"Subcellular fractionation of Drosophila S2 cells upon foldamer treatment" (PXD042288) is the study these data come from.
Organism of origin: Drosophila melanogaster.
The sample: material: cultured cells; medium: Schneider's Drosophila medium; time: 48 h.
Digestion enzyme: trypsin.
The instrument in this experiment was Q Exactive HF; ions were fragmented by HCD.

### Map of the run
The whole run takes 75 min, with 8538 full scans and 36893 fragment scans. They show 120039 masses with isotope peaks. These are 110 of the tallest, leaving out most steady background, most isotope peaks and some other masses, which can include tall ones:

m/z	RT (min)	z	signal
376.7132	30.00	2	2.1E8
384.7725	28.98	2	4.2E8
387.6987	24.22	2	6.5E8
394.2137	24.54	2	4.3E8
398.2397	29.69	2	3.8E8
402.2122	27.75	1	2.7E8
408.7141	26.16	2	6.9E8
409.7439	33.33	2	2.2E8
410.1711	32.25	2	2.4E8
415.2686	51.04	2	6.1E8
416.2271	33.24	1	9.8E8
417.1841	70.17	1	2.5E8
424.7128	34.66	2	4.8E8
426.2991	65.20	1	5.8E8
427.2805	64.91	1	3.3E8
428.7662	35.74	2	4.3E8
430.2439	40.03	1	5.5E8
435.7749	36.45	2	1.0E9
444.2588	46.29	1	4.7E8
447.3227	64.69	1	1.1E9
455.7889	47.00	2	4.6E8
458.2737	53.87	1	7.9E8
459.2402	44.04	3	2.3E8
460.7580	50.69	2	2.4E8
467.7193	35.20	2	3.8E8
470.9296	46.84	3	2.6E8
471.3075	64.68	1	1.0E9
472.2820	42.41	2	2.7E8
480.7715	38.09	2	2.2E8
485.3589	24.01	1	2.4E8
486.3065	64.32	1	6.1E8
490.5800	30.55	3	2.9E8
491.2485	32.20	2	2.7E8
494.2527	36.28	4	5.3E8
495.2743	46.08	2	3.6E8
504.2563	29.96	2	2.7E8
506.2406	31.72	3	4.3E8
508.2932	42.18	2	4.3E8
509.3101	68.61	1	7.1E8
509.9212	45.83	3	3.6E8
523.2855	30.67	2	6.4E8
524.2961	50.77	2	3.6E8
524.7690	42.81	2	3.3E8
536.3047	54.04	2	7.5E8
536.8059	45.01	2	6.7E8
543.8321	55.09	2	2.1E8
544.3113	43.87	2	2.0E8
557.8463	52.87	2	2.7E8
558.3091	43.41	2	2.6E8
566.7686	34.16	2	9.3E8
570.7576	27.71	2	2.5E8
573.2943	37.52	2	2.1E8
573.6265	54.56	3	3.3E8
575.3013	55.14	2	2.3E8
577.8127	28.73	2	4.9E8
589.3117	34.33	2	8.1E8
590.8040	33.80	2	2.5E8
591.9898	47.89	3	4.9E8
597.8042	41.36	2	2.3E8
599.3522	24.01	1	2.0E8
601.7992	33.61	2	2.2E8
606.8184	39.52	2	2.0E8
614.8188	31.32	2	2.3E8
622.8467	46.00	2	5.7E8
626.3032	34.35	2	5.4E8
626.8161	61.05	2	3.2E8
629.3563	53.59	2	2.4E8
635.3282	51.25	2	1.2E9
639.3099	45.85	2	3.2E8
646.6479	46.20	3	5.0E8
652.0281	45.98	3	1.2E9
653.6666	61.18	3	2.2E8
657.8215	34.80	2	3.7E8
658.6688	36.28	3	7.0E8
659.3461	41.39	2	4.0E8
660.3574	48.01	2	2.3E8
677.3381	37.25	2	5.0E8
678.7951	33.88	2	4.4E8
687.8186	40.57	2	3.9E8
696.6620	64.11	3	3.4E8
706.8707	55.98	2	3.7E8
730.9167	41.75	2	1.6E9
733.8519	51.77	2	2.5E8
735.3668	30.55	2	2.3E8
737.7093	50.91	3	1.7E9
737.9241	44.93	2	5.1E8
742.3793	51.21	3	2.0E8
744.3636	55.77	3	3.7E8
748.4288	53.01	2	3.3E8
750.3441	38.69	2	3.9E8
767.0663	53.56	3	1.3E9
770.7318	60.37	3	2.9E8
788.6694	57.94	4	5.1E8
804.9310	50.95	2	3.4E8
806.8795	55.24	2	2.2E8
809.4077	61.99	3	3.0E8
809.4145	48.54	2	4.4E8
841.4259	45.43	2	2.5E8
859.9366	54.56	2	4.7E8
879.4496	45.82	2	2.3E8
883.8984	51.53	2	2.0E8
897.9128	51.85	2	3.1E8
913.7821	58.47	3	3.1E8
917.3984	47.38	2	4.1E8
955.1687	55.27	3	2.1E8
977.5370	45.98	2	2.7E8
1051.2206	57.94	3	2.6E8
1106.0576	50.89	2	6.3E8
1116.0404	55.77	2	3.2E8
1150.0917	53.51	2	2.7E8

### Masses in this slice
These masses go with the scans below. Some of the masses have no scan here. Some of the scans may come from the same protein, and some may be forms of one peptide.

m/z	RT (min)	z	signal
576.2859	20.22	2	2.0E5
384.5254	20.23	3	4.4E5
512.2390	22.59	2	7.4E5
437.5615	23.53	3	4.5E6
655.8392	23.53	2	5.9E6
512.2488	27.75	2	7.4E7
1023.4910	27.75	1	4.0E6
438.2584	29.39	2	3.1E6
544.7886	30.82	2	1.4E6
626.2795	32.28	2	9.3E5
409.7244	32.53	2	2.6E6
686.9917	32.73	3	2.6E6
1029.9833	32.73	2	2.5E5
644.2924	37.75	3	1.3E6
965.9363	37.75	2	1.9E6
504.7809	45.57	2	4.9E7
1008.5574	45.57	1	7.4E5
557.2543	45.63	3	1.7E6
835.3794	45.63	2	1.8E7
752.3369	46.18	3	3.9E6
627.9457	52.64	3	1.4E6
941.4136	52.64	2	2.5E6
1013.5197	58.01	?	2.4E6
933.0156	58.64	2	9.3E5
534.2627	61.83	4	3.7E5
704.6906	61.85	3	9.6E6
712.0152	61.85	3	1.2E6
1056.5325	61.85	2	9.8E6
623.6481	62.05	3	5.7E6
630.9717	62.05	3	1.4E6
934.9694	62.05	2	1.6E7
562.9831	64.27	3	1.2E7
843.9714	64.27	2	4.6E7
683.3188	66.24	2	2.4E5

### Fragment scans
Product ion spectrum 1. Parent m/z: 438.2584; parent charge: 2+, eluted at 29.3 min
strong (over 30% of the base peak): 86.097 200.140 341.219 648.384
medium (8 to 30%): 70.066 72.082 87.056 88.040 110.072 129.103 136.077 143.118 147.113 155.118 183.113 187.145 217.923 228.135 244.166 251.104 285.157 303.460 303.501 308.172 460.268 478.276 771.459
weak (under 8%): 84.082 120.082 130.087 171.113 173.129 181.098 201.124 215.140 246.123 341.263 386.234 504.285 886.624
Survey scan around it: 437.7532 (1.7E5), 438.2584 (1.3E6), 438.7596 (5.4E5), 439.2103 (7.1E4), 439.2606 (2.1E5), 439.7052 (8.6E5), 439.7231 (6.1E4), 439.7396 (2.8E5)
Best candidate: NLGIHPPK (0.99)
Fragment matches: imm. P (70.066), imm. K-NH3 (84.082), imm. L/I (86.097), a1+ (87.056), imm. H (110.072), y1-H2O+ (129.103), y1-NH3+ (130.087), int LG-CO (143.118), y1+ (147.113), int LG (171.113), a2+ (200.140), b2+ (228.135), y2+ (244.166), b3+ (285.157), int GIH (308.172), y3+ (341.219), y4-H2O+ (460.268), y4+ (478.276), y6+ (648.384)

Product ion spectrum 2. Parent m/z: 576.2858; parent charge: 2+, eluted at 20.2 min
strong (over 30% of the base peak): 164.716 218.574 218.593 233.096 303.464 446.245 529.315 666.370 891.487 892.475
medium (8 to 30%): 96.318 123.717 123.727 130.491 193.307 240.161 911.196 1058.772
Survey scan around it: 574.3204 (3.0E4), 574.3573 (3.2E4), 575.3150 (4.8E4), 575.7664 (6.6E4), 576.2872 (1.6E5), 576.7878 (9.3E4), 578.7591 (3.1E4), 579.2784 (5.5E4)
Best candidate: C[+58.0055]VPQHPERK (0.90)
Fragment matches: a2+ (233.096), y7++ (446.245), y4+ (529.315), y5+ (666.370), y7+ (891.487)

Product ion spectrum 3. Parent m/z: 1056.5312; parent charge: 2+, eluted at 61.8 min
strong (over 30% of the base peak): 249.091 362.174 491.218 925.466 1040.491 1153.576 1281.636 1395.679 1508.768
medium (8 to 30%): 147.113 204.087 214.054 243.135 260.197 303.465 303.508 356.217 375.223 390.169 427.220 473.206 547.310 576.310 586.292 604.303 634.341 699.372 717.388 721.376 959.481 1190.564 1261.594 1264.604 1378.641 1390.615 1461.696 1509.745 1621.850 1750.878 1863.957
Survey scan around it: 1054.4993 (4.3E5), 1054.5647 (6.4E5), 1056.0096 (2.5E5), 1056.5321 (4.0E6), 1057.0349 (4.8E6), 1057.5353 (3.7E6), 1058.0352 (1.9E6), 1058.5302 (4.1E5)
Best candidate: TM[+15.9949]LELLNQLDGFSSTADIK (0.99)
Fragment matches: y1+ (147.113), int LE (243.135), b2+ (249.091), y2+ (260.197), int LEL (356.217), b3+ (362.174), y3+ (375.223), int M[+15.9949]LE (390.169), b4-CH4SO+ (427.220), b4-H2O+ (473.206), b4+ (491.218), y5+ (547.310), a5+ (576.310), b5-H2O+ (586.292), b5+ (604.303), y6+ (634.341), b6-H2O+ (699.372), b6+ (717.388), y7+ (721.376), y9+ (925.466), b8+ (959.481), y10+ (1040.491), y11+ (1153.576), y12-NH3+ (1264.604), y12+ (1281.636), y13-NH3+ (1378.641), y13+ (1395.679), b13-NH3+ (1461.696), y14+ (1508.768), y15+ (1621.850), y16+ (1750.878)

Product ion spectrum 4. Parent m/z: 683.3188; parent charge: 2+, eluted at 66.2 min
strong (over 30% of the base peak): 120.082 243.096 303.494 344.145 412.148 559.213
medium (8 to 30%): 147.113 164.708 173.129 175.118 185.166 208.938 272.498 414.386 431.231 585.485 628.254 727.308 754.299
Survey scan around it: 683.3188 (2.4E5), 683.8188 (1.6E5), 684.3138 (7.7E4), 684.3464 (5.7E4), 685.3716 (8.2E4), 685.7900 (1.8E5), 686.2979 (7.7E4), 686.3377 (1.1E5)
Best candidate: unidentified

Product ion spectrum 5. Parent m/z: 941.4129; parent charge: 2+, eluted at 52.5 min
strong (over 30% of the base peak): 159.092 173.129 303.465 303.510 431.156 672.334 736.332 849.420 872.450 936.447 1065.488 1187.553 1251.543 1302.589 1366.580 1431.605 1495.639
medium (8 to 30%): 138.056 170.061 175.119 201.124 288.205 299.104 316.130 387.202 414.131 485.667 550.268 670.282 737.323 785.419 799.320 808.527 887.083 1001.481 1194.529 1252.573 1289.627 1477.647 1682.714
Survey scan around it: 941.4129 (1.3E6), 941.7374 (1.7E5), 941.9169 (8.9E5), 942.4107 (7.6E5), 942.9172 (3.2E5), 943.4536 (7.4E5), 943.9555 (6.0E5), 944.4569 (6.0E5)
Best candidate: SIWEDGEESLGEEVM[+15.9949]R (0.99)
Fragment matches: imm. W (159.092), a2+ (173.129), y1+ (175.119), b2+ (201.124), int WE (316.130), b3+ (387.202), int WED (431.156), y4+ (550.268), b6-H2O+ (670.282), y6-CH4SO+ (672.334), y6+ (736.332), y7-CH4SO+ (785.419), b7-H2O+ (799.320), y7+ (849.420), y8-CH4SO+ (872.450), y8+ (936.447), y9+ (1065.488), y11-CH4SO+ (1187.553), y10+ (1194.529), y11+ (1251.543), y12-CH4SO+ (1302.589), y12+ (1366.580), y13+ (1495.639)

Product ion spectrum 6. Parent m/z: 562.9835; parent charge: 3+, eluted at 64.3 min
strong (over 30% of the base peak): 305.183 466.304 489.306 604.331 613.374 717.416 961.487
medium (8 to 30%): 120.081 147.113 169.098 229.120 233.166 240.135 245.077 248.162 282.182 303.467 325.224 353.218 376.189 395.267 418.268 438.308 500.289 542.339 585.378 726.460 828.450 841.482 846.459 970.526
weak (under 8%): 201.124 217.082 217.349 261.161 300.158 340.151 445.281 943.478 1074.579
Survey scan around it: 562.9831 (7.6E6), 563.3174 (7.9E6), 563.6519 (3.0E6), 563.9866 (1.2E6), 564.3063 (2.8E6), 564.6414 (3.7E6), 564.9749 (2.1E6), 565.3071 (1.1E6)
Best candidate: APAIIFIDELDAIGTK (0.99)
Fragment matches: imm. F (120.081), y1+ (147.113), b2+ (169.098), y4-NH3++ (201.124), int DE-CO (217.082), int ID (229.120), int IF-CO (233.166), b3+ (240.135), int DE (245.077), y2+ (248.162), int IF (261.161), int PAI (282.182), int LDA (300.158), y3+ (305.183), a4+ (325.224), b4+ (353.218), int FID (376.189), int PAII (395.267), y4+ (418.268), a5+ (438.308), int AIIF (445.281), b5+ (466.304), y5+ (489.306), int PAIIF (542.339), a6+ (585.378), y6+ (604.331), b6+ (613.374), y7+ (717.416), b7+ (726.460), y8-H2O+ (828.450), b8+ (841.482), y8+ (846.459), y9-H2O+ (943.478), y9+ (961.487), b9+ (970.526), y10+ (1074.579)

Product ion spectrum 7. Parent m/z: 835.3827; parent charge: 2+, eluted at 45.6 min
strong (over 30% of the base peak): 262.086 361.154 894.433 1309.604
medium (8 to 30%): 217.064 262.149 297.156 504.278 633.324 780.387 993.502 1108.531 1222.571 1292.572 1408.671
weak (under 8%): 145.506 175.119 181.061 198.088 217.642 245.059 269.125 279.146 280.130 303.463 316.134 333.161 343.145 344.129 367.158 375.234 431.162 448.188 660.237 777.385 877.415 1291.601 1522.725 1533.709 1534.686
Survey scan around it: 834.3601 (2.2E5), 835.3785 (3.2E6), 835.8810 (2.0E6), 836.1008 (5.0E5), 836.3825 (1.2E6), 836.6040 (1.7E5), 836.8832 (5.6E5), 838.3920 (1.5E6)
Best candidate: M[+15.9949]NVSNDVNFEELSR (0.99)
Fragment matches: y1+ (175.119), b2-CH4SO+ (198.088), b2-NH3+ (245.059), b2+ (262.086), y2+ (262.149), b3-CH4SO+ (297.156), a3+ (333.161), b3-H2O+ (343.145), b3-NH3+ (344.129), b3+ (361.154), y3+ (375.234), b4-NH3+ (431.162), b4+ (448.188), y4+ (504.278), y5+ (633.324), y6+ (780.387), y7+ (894.433), y8+ (993.502), y9+ (1108.531), y10+ (1222.571), y11-H2O+ (1291.601), y11-NH3+ (1292.572), y11+ (1309.604), y12+ (1408.671), y13+ (1522.725)

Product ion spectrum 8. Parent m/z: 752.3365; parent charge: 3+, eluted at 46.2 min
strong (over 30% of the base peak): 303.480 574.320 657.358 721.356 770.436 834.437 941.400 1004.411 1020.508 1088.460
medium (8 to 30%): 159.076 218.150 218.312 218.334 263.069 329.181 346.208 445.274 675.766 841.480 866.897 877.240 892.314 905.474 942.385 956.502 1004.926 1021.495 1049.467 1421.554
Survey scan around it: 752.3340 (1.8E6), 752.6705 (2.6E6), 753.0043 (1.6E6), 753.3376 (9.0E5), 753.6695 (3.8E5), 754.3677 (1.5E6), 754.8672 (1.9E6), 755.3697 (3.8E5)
Best candidate: SANSVTHEDFM[+15.9949]DAIM[+15.9949]EVQAK (0.99)
Fragment matches: b2+ (159.076), y2+ (218.150), int M[+15.9949]D (263.069), y3-NH3+ (329.181), y3+ (346.208), y4+ (445.274), y5+ (574.320), y6-CH4SO+ (657.358), b12++ (675.766), y6+ (721.356), y7-CH4SO+ (770.436), y7+ (834.437), y8-CH4SO+ (841.480), y8+ (905.474), b9+ (941.400), y9-CH4SO+ (956.502), y9+ (1020.508), b10+ (1088.460), b13+ (1421.554)

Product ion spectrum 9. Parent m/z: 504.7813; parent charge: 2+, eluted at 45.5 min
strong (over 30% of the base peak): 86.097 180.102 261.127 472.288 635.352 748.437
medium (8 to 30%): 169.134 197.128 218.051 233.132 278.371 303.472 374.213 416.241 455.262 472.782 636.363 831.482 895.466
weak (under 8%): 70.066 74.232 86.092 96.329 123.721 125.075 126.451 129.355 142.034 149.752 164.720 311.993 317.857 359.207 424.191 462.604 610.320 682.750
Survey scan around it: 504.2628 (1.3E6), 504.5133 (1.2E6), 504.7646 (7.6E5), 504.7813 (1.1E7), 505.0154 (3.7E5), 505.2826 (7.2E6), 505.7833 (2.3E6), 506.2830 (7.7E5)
Best candidate: IM[+15.9949]LYPSRI (0.99)
Fragment matches: imm. P (70.066), imm. L/I (86.097), b2-CH4SO+ (197.128), a2+ (233.132), b2+ (261.127), b3+ (374.213), int M[+15.9949]LY (424.191), y4-NH3+ (455.262), y4+ (472.288), parent-CH4SO++ (472.782), y5+ (635.352), y6+ (748.437), y7+ (895.466)

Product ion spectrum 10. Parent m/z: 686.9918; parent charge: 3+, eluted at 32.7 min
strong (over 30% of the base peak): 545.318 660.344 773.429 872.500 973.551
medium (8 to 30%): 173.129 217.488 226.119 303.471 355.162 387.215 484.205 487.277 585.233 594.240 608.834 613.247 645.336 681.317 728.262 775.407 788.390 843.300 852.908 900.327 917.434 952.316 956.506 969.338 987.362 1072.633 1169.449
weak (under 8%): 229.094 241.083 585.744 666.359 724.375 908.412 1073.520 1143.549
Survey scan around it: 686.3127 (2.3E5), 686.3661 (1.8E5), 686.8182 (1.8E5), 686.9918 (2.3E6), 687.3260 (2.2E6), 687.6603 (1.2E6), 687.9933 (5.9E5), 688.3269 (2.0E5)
Best candidate: PQEEEDDGSVTVLDNQRK (0.99)
Fragment matches: b2+ (226.119), b3+ (355.162), y6++ (387.215), b4+ (484.205), y8++ (487.277), y4+ (545.318), y11++ (608.834), b5+ (613.247), y5+ (660.344), y12++ (666.359), parent-NH3+++ (681.317), b6+ (728.262), y6+ (773.429), y14++ (788.390), b7+ (843.300), y15++ (852.908), y7+ (872.500), b8+ (900.327), y16-H2O++ (908.412), y16++ (917.434), y8-NH3+ (956.506), b9-H2O+ (969.338), y8+ (973.551), b9+ (987.362), b11-H2O+ (1169.449)

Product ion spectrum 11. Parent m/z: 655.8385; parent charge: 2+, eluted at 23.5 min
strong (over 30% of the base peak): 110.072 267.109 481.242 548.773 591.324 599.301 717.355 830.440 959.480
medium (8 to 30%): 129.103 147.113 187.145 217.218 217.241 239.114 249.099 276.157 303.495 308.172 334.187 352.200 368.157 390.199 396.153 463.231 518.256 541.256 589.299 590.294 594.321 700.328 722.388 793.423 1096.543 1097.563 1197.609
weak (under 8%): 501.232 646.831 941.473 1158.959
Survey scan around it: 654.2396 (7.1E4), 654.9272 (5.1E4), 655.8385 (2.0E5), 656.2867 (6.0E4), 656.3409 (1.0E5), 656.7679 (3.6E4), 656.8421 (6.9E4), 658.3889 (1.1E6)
Best candidate: ITHEIQAQNEK (0.99)
Fragment matches: imm. H (110.072), y1-H2O+ (129.103), y1+ (147.113), a2+ (187.145), int TH (239.114), int HE-H2O (249.099), int HE (267.109), y2+ (276.157), b3-H2O+ (334.187), b3+ (352.200), int THE (368.157), y3+ (390.199), b4-H2O+ (463.231), b4+ (481.242), y4-NH3+ (501.232), y4+ (518.256), y9++ (548.773), y5+ (589.299), y10-H2O++ (590.294), b5+ (594.321), y10++ (599.301), parent-H2O++ (646.831), y6-NH3+ (700.328), y6+ (717.355), b6+ (722.388), b7+ (793.423), y7+ (830.440), y8-H2O+ (941.473), y8+ (959.480), y9+ (1096.543), y10+ (1197.609)

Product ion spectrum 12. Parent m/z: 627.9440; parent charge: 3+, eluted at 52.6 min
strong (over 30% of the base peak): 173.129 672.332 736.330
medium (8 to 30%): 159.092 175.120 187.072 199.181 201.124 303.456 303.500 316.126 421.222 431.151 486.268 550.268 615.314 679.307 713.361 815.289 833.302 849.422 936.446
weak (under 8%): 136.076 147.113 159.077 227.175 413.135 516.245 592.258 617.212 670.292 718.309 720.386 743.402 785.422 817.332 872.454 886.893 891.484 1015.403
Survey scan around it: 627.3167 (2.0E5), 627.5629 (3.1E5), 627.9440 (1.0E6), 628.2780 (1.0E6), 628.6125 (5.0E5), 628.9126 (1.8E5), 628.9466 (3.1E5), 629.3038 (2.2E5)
Same neutral mass as scan 5, at another charge and at about the same time. The peaks in common include that scan's b2+, y1+, y4+, y6+, y7+ and y8+.
Best candidate: SIWEDGEESLGEEVM[+15.9949]R (0.99)
Fragment matches: int GE-CO (159.077), imm. W (159.092), a2+ (173.129), y1+ (175.120), int GE (187.072), b2+ (201.124), y3+ (421.222), y4-CH4SO+ (486.268), b4+ (516.245), y4+ (550.268), y5-CH4SO+ (615.314), b6-H2O+ (670.292), y6-CH4SO+ (672.332), y5+ (679.307), y6-H2O+ (718.309), y6+ (736.330), b7+ (817.332), y7+ (849.422), y8-CH4SO+ (872.454), y8+ (936.446), b9-H2O+ (1015.403)

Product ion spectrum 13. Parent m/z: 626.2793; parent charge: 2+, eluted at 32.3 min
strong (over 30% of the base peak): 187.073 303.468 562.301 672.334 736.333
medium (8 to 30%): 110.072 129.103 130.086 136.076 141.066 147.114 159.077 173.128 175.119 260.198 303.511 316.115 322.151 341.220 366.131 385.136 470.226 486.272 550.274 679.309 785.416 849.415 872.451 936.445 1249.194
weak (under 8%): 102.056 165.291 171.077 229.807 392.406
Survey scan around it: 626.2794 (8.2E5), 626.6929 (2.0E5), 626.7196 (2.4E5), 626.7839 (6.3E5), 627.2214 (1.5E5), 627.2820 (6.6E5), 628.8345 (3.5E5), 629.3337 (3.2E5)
Relative to scan 12, this peptide measures about 630.27 Da lighter. Shared peaks include scan 12's y1+, y4+, y5+, y6+, y7+ and y8+.
Best candidate: GEESLGEEVM[+15.9949]R (0.99)
Fragment matches: imm. E (102.056), a2+ (159.077), y1+ (175.119), b2+ (187.073), b3+ (316.115), y2+ (322.151), b4-H2O+ (385.136), y4+ (550.274), y6-CH4SO+ (672.334), y5+ (679.309), y6+ (736.333), y7-CH4SO+ (785.416), y7+ (849.415), y8-CH4SO+ (872.451), y8+ (936.445)

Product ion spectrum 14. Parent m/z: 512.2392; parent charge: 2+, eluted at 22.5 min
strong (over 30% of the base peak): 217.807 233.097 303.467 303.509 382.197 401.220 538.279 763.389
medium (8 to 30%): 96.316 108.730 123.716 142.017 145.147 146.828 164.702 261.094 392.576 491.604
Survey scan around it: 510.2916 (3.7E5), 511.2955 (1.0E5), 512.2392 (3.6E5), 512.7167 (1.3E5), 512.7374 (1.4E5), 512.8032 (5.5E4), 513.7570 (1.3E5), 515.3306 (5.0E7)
Compared with scan 2, this peptide measures about 128.09 Da lighter. Shifted by that mass, divided by the ion's charge: that scan's y4+ to 401.220 (y3+ here), y5+ to 538.279 (y4+ here), y7+ to 763.389 (y6+ here), y7++ to 382.197 (y6++ here).
Best candidate: C[+58.0055]VPQHPER (0.90)
Fragment matches: a2+ (233.097), b2+ (261.094), y6++ (382.197), y3+ (401.220), y4+ (538.279), y6+ (763.389)

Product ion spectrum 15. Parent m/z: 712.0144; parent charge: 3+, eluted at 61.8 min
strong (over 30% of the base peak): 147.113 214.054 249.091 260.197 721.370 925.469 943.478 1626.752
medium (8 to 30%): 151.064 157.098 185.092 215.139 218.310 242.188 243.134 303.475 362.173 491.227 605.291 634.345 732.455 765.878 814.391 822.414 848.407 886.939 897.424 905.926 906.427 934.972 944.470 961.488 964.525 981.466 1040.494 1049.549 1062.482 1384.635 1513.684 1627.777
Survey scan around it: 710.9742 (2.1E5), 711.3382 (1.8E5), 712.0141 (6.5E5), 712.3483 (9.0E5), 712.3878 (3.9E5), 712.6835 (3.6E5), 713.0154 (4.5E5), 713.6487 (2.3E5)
Relative to scan 3, this peptide measures about 21.97 Da heavier. Shared peaks include that scan's b2+, b3+, b4+, y1+, y2+, y6+, y7+ and y9+. Shifted by that mass: scan 3's y10+ to 1062.482.
Best candidate: TM[+15.9949]LELLNQLDGFSSTADIK and a sodium ion in place of a proton (+21.982 Da), position not fixed by the fragments (0.90)
Fragment matches: y1+ (147.113), b2-CH4SO+ (185.092), int LE-CO (215.139), y2-H2O+ (242.188), int LE (243.134), b2+ (249.091), y2+ (260.197), b3+ (362.173), b4+ (491.227), y6+ (634.345), y7+ (721.370), y14++ (765.878), b7-NH3+ (814.391), y15++ (822.414), y16++ (886.939), y9+ (925.469), y17-NH3++ (934.972), y17++ (943.478), y10+ (1062.482)

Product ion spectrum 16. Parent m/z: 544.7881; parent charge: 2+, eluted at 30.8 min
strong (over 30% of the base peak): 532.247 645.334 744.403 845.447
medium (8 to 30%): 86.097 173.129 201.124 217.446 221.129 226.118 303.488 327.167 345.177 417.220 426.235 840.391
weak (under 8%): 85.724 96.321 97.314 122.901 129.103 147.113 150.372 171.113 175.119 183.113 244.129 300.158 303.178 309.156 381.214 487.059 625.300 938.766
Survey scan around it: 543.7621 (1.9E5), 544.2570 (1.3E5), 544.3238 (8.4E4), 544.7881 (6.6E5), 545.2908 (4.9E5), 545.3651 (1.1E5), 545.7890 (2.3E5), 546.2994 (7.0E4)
Best candidate: GSVTVLDNQR (0.99)
Fragment matches: imm. L/I (86.097), int VT-CO (173.129), y1+ (175.119), int VT-H2O (183.113), int VT (201.124), b3-H2O+ (226.118), b3+ (244.129), y2+ (303.178), b4-H2O+ (327.167), b4+ (345.177), y3+ (417.220), b5-H2O+ (426.235), y4+ (532.247), y5+ (645.334), y6+ (744.403), y7+ (845.447)

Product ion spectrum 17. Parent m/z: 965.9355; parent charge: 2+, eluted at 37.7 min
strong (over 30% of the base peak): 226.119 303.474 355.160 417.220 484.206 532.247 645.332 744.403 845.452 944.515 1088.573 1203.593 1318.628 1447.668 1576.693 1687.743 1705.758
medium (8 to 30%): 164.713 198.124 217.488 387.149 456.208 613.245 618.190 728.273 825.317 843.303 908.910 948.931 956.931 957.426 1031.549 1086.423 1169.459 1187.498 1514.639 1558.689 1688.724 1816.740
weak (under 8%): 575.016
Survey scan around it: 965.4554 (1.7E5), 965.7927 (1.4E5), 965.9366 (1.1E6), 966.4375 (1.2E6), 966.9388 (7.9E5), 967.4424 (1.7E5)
Against scan 10, this peptide measures about 128.10 Da lighter. Shared peaks include that scan's b2+, b3+, b4+, b5+, b6+ and b7+. Shifted by that mass: scan 10's y4+ to 417.220 (y3+ here), y5+ to 532.247 (y4+ here), y6+ to 645.332 (y5+ here), y7+ to 744.403 (y6+ here), y8+ to 845.452 (y7+ here).
Best candidate: PQEEEDDGSVTVLDNQR (0.99)
Fragment matches: a2+ (198.124), b2+ (226.119), b3+ (355.160), int QEE (387.149), y3+ (417.220), a4+ (456.208), b4+ (484.206), y4+ (532.247), b5+ (613.245), y5+ (645.332), b6+ (728.273), y6+ (744.403), b7+ (843.303), y7+ (845.452), y8+ (944.515), parent-H2O++ (956.931), parent-NH3++ (957.426), y9+ (1031.549), b10+ (1086.423), y10+ (1088.573), b11-H2O+ (1169.459), y11+ (1203.593), y12+ (1318.628), y13+ (1447.668), b14+ (1514.639), y14-H2O+ (1558.689), y14+ (1576.693), y15-H2O+ (1687.743), y15-NH3+ (1688.724), y15+ (1705.758)

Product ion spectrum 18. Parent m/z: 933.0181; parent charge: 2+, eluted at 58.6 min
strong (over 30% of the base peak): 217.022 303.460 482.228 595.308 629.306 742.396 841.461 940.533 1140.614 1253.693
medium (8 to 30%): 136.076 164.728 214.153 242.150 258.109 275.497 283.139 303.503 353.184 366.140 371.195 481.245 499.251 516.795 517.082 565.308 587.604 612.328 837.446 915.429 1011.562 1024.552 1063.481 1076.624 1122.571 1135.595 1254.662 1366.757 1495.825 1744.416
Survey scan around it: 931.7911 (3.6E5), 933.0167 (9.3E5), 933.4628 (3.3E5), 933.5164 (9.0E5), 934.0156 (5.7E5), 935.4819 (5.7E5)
Best candidate: QIQELIEAVVLPM[+15.9949]THK (0.99)
Fragment matches: a2+ (214.153), b2+ (242.150), int QE (258.109), b3-NH3+ (353.184), int IQE (371.195), b4-H2O+ (481.245), b4-NH3+ (482.228), b4+ (499.251), y5-CH4SO+ (565.308), b5-NH3+ (595.308), b5+ (612.328), y5+ (629.306), y6+ (742.396), b7-NH3+ (837.446), y7+ (841.461), y8+ (940.533), y9+ (1011.562), b9+ (1024.552), y10+ (1140.614), y11+ (1253.693), y12+ (1366.757), y13+ (1495.825)

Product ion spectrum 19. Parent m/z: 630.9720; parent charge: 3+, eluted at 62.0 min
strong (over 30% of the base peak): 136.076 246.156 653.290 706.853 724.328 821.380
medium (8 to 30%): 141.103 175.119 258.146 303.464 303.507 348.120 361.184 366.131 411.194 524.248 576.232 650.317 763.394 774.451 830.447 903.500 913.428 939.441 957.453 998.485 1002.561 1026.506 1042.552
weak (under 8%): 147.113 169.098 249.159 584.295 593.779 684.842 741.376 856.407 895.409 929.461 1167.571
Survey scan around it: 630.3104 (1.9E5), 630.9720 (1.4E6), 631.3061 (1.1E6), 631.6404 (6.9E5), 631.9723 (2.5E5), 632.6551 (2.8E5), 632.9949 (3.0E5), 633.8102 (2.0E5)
Best candidate: DSYLILETLPAEYDAR and a sodium ion in place of a proton (+21.982 Da), position not fixed by the fragments (0.90)
Fragment matches: imm. Y (136.076), int PA-CO (141.103), int PA (169.098), y1+ (175.119), y2+ (246.156), b3-H2O+ (348.120), y3+ (361.184), b3+ (366.131), y7++ (411.194), y4+ (524.248), int PAEYD (576.232), y11++ (650.317), y5+ (653.290), y12++ (706.853), y6+ (724.328), y13++ (763.394), y7+ (821.380), b7+ (856.407), a8+ (929.461), b8-H2O+ (939.441), b8+ (957.453)

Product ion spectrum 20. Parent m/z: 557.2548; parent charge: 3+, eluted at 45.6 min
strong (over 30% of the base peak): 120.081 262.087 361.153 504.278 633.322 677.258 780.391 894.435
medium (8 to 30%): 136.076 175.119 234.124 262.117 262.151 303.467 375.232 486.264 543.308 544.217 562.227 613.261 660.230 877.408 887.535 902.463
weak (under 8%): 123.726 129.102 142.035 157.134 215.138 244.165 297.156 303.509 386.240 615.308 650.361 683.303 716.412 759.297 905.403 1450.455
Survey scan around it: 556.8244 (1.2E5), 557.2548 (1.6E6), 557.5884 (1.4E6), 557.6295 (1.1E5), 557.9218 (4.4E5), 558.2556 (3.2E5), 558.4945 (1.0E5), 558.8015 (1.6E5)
The same neutral mass as scan 7, at another charge and at about the same time. The peaks in common include scan 7's b3+, y1+, y2+, y3+, y4+, y5+, y6+ and y7+.
Best candidate: M[+15.9949]NVSNDVNFEELSR (0.99)
Fragment matches: imm. F (120.081), y1+ (175.119), int NF-CO (234.124), b2+ (262.087), int NF (262.117), y2+ (262.151), b3-CH4SO+ (297.156), b3+ (361.153), y3+ (375.232), y4-H2O+ (486.264), y4+ (504.278), b5-H2O+ (544.217), b5+ (562.227), b6-CH4SO+ (613.261), y5-H2O+ (615.308), y5+ (633.322), b6-NH3+ (660.230), b6+ (677.258), b7-NH3+ (759.297), y6+ (780.391), y7-NH3+ (877.408), y7+ (894.435)

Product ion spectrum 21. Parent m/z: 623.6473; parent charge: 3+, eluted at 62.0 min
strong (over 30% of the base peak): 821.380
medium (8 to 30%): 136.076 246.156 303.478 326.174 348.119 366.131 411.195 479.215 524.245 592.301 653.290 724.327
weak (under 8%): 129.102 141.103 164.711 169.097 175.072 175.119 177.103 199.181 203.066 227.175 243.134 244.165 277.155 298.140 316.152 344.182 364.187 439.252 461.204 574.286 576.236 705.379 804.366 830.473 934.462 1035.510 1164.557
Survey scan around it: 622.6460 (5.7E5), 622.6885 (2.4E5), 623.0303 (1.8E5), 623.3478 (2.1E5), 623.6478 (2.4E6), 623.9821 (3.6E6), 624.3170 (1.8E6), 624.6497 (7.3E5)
Relative to scan 19, the neutral mass is about 21.97 Da lighter. The peaks in common include that scan's b3+, y1+, y2+, y4+, y5+, y6+, y7+ and y7++.
Best candidate: DSYLILETLPAEYDAR (0.99)
Fragment matches: imm. Y (136.076), int PA-CO (141.103), int PA (169.097), a2+ (175.072), y1+ (175.119), int LI-CO (199.181), b2+ (203.066), int LI (227.175), int LE (243.134), y2+ (246.156), int YL (277.155), int PAE (298.140), int LET-H2O (326.174), int LET (344.182), b3-H2O+ (348.119), int SYL (364.187), b3+ (366.131), y7++ (411.195), b4-H2O+ (461.204), b4+ (479.215), y4+ (524.245), b5-H2O+ (574.286), b5+ (592.301), y5+ (653.290), b6+ (705.379), y6+ (724.327), y7+ (821.380), y8+ (934.462), y9+ (1035.510), y10+ (1164.557)

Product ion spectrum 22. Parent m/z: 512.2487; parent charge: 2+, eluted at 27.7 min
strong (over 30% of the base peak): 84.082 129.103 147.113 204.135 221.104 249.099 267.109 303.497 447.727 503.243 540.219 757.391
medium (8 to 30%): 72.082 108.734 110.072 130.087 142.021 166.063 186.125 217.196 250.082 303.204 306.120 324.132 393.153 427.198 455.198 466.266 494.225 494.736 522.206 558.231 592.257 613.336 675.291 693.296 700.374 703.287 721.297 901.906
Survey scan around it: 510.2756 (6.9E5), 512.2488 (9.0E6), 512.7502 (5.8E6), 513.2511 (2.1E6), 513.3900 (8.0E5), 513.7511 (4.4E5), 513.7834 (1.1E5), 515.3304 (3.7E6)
Best candidate: EHGSFYVGK (0.99)
Fragment matches: imm. V (72.082), imm. K-NH3 (84.082), imm. H (110.072), y1-H2O+ (129.103), y1-NH3+ (130.087), y1+ (147.113), y2-H2O+ (186.125), y2+ (204.135), b2-H2O+ (249.099), b2+ (267.109), y3+ (303.204), b3-H2O+ (306.120), b3+ (324.132), b4-H2O+ (393.153), y8++ (447.727), int GSFY (455.198), y4+ (466.266), parent-H2O++ (503.243), b5-H2O+ (540.219), b5+ (558.231), y5+ (613.336), y6+ (700.374), b6-H2O+ (703.287), b6+ (721.297), y7+ (757.391)

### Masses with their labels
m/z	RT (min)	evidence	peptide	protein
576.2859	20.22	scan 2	C[+58.0055]VPQHPERK	RpL35A
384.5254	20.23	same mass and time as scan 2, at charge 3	C[+58.0055]VPQHPERK	RpL35A
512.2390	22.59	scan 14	C[+58.0055]VPQHPER	RpL35A
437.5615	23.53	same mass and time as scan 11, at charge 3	ITHEIQAQNEK	Rpt5
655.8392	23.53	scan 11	ITHEIQAQNEK	Rpt5
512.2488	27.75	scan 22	EHGSFYVGK	RpL35A
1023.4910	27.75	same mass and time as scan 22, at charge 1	EHGSFYVGK	RpL35A
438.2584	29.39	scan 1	NLGIHPPK	Rpt5
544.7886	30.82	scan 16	GSVTVLDNQR	Rpt5
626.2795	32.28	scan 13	GEESLGEEVM[+15.9949]R	Rpt5
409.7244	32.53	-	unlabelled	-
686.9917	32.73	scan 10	PQEEEDDGSVTVLDNQRK	Rpt5
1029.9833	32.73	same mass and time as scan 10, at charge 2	PQEEEDDGSVTVLDNQRK	Rpt5
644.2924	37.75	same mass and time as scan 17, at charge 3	PQEEEDDGSVTVLDNQR	Rpt5
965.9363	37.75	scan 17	PQEEEDDGSVTVLDNQR	Rpt5
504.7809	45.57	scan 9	IM[+15.9949]LYPSRI	RpL35A
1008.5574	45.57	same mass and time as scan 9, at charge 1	IM[+15.9949]LYPSRI	RpL35A
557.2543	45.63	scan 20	M[+15.9949]NVSNDVNFEELSR	Rpt5
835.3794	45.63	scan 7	M[+15.9949]NVSNDVNFEELSR	Rpt5
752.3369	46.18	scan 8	SANSVTHEDFM[+15.9949]DAIM[+15.9949]EVQAK	Rpt5
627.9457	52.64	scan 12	SIWEDGEESLGEEVM[+15.9949]R	Rpt5
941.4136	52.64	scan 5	SIWEDGEESLGEEVM[+15.9949]R	Rpt5
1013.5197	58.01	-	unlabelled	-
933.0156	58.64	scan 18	QIQELIEAVVLPM[+15.9949]THK	Rpt5
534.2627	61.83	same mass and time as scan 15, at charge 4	TM[+15.9949]LELLNQLDGFSSTADIK + a sodium ion in place of a proton (+21.982 Da) (site open)	Rpt5
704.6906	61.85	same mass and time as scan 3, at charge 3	TM[+15.9949]LELLNQLDGFSSTADIK	Rpt5
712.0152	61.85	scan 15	TM[+15.9949]LELLNQLDGFSSTADIK + a sodium ion in place of a proton (+21.982 Da) (site open)	Rpt5
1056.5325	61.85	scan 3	TM[+15.9949]LELLNQLDGFSSTADIK	Rpt5
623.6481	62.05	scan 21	DSYLILETLPAEYDAR	Rpt5
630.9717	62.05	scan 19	DSYLILETLPAEYDAR with a sodium ion in place of a proton (+21.982 Da); the site is not settled	Rpt5
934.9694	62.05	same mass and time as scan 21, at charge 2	DSYLILETLPAEYDAR	Rpt5
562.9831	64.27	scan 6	APAIIFIDELDAIGTK	Rpt5
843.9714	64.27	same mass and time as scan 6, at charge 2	APAIIFIDELDAIGTK	Rpt5
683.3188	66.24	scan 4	unlabelled	-

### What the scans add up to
- Scans 1, 3, 5, 6, 7, 8, 10, 11, 12, 13, 15, 16, 17, 18, 19, 20 and 21: 13 peptides of 26S proteasome regulatory complex subunit p50 (Rpt5, Q9V3V6). These scans cover residues 9-24, 51-61, 90-107, 145-160, 183-198, 203-210, 268-283, 298-316, 362-375 and 400-419 of its 428 residues.
- Scans 2, 9, 14 and 22: 4 peptides of Large ribosomal subunit protein eL33 (RpL35A, Q9VNB9). These scans cover residues 82-90, 103-111 and 150-157 of its 157 residues.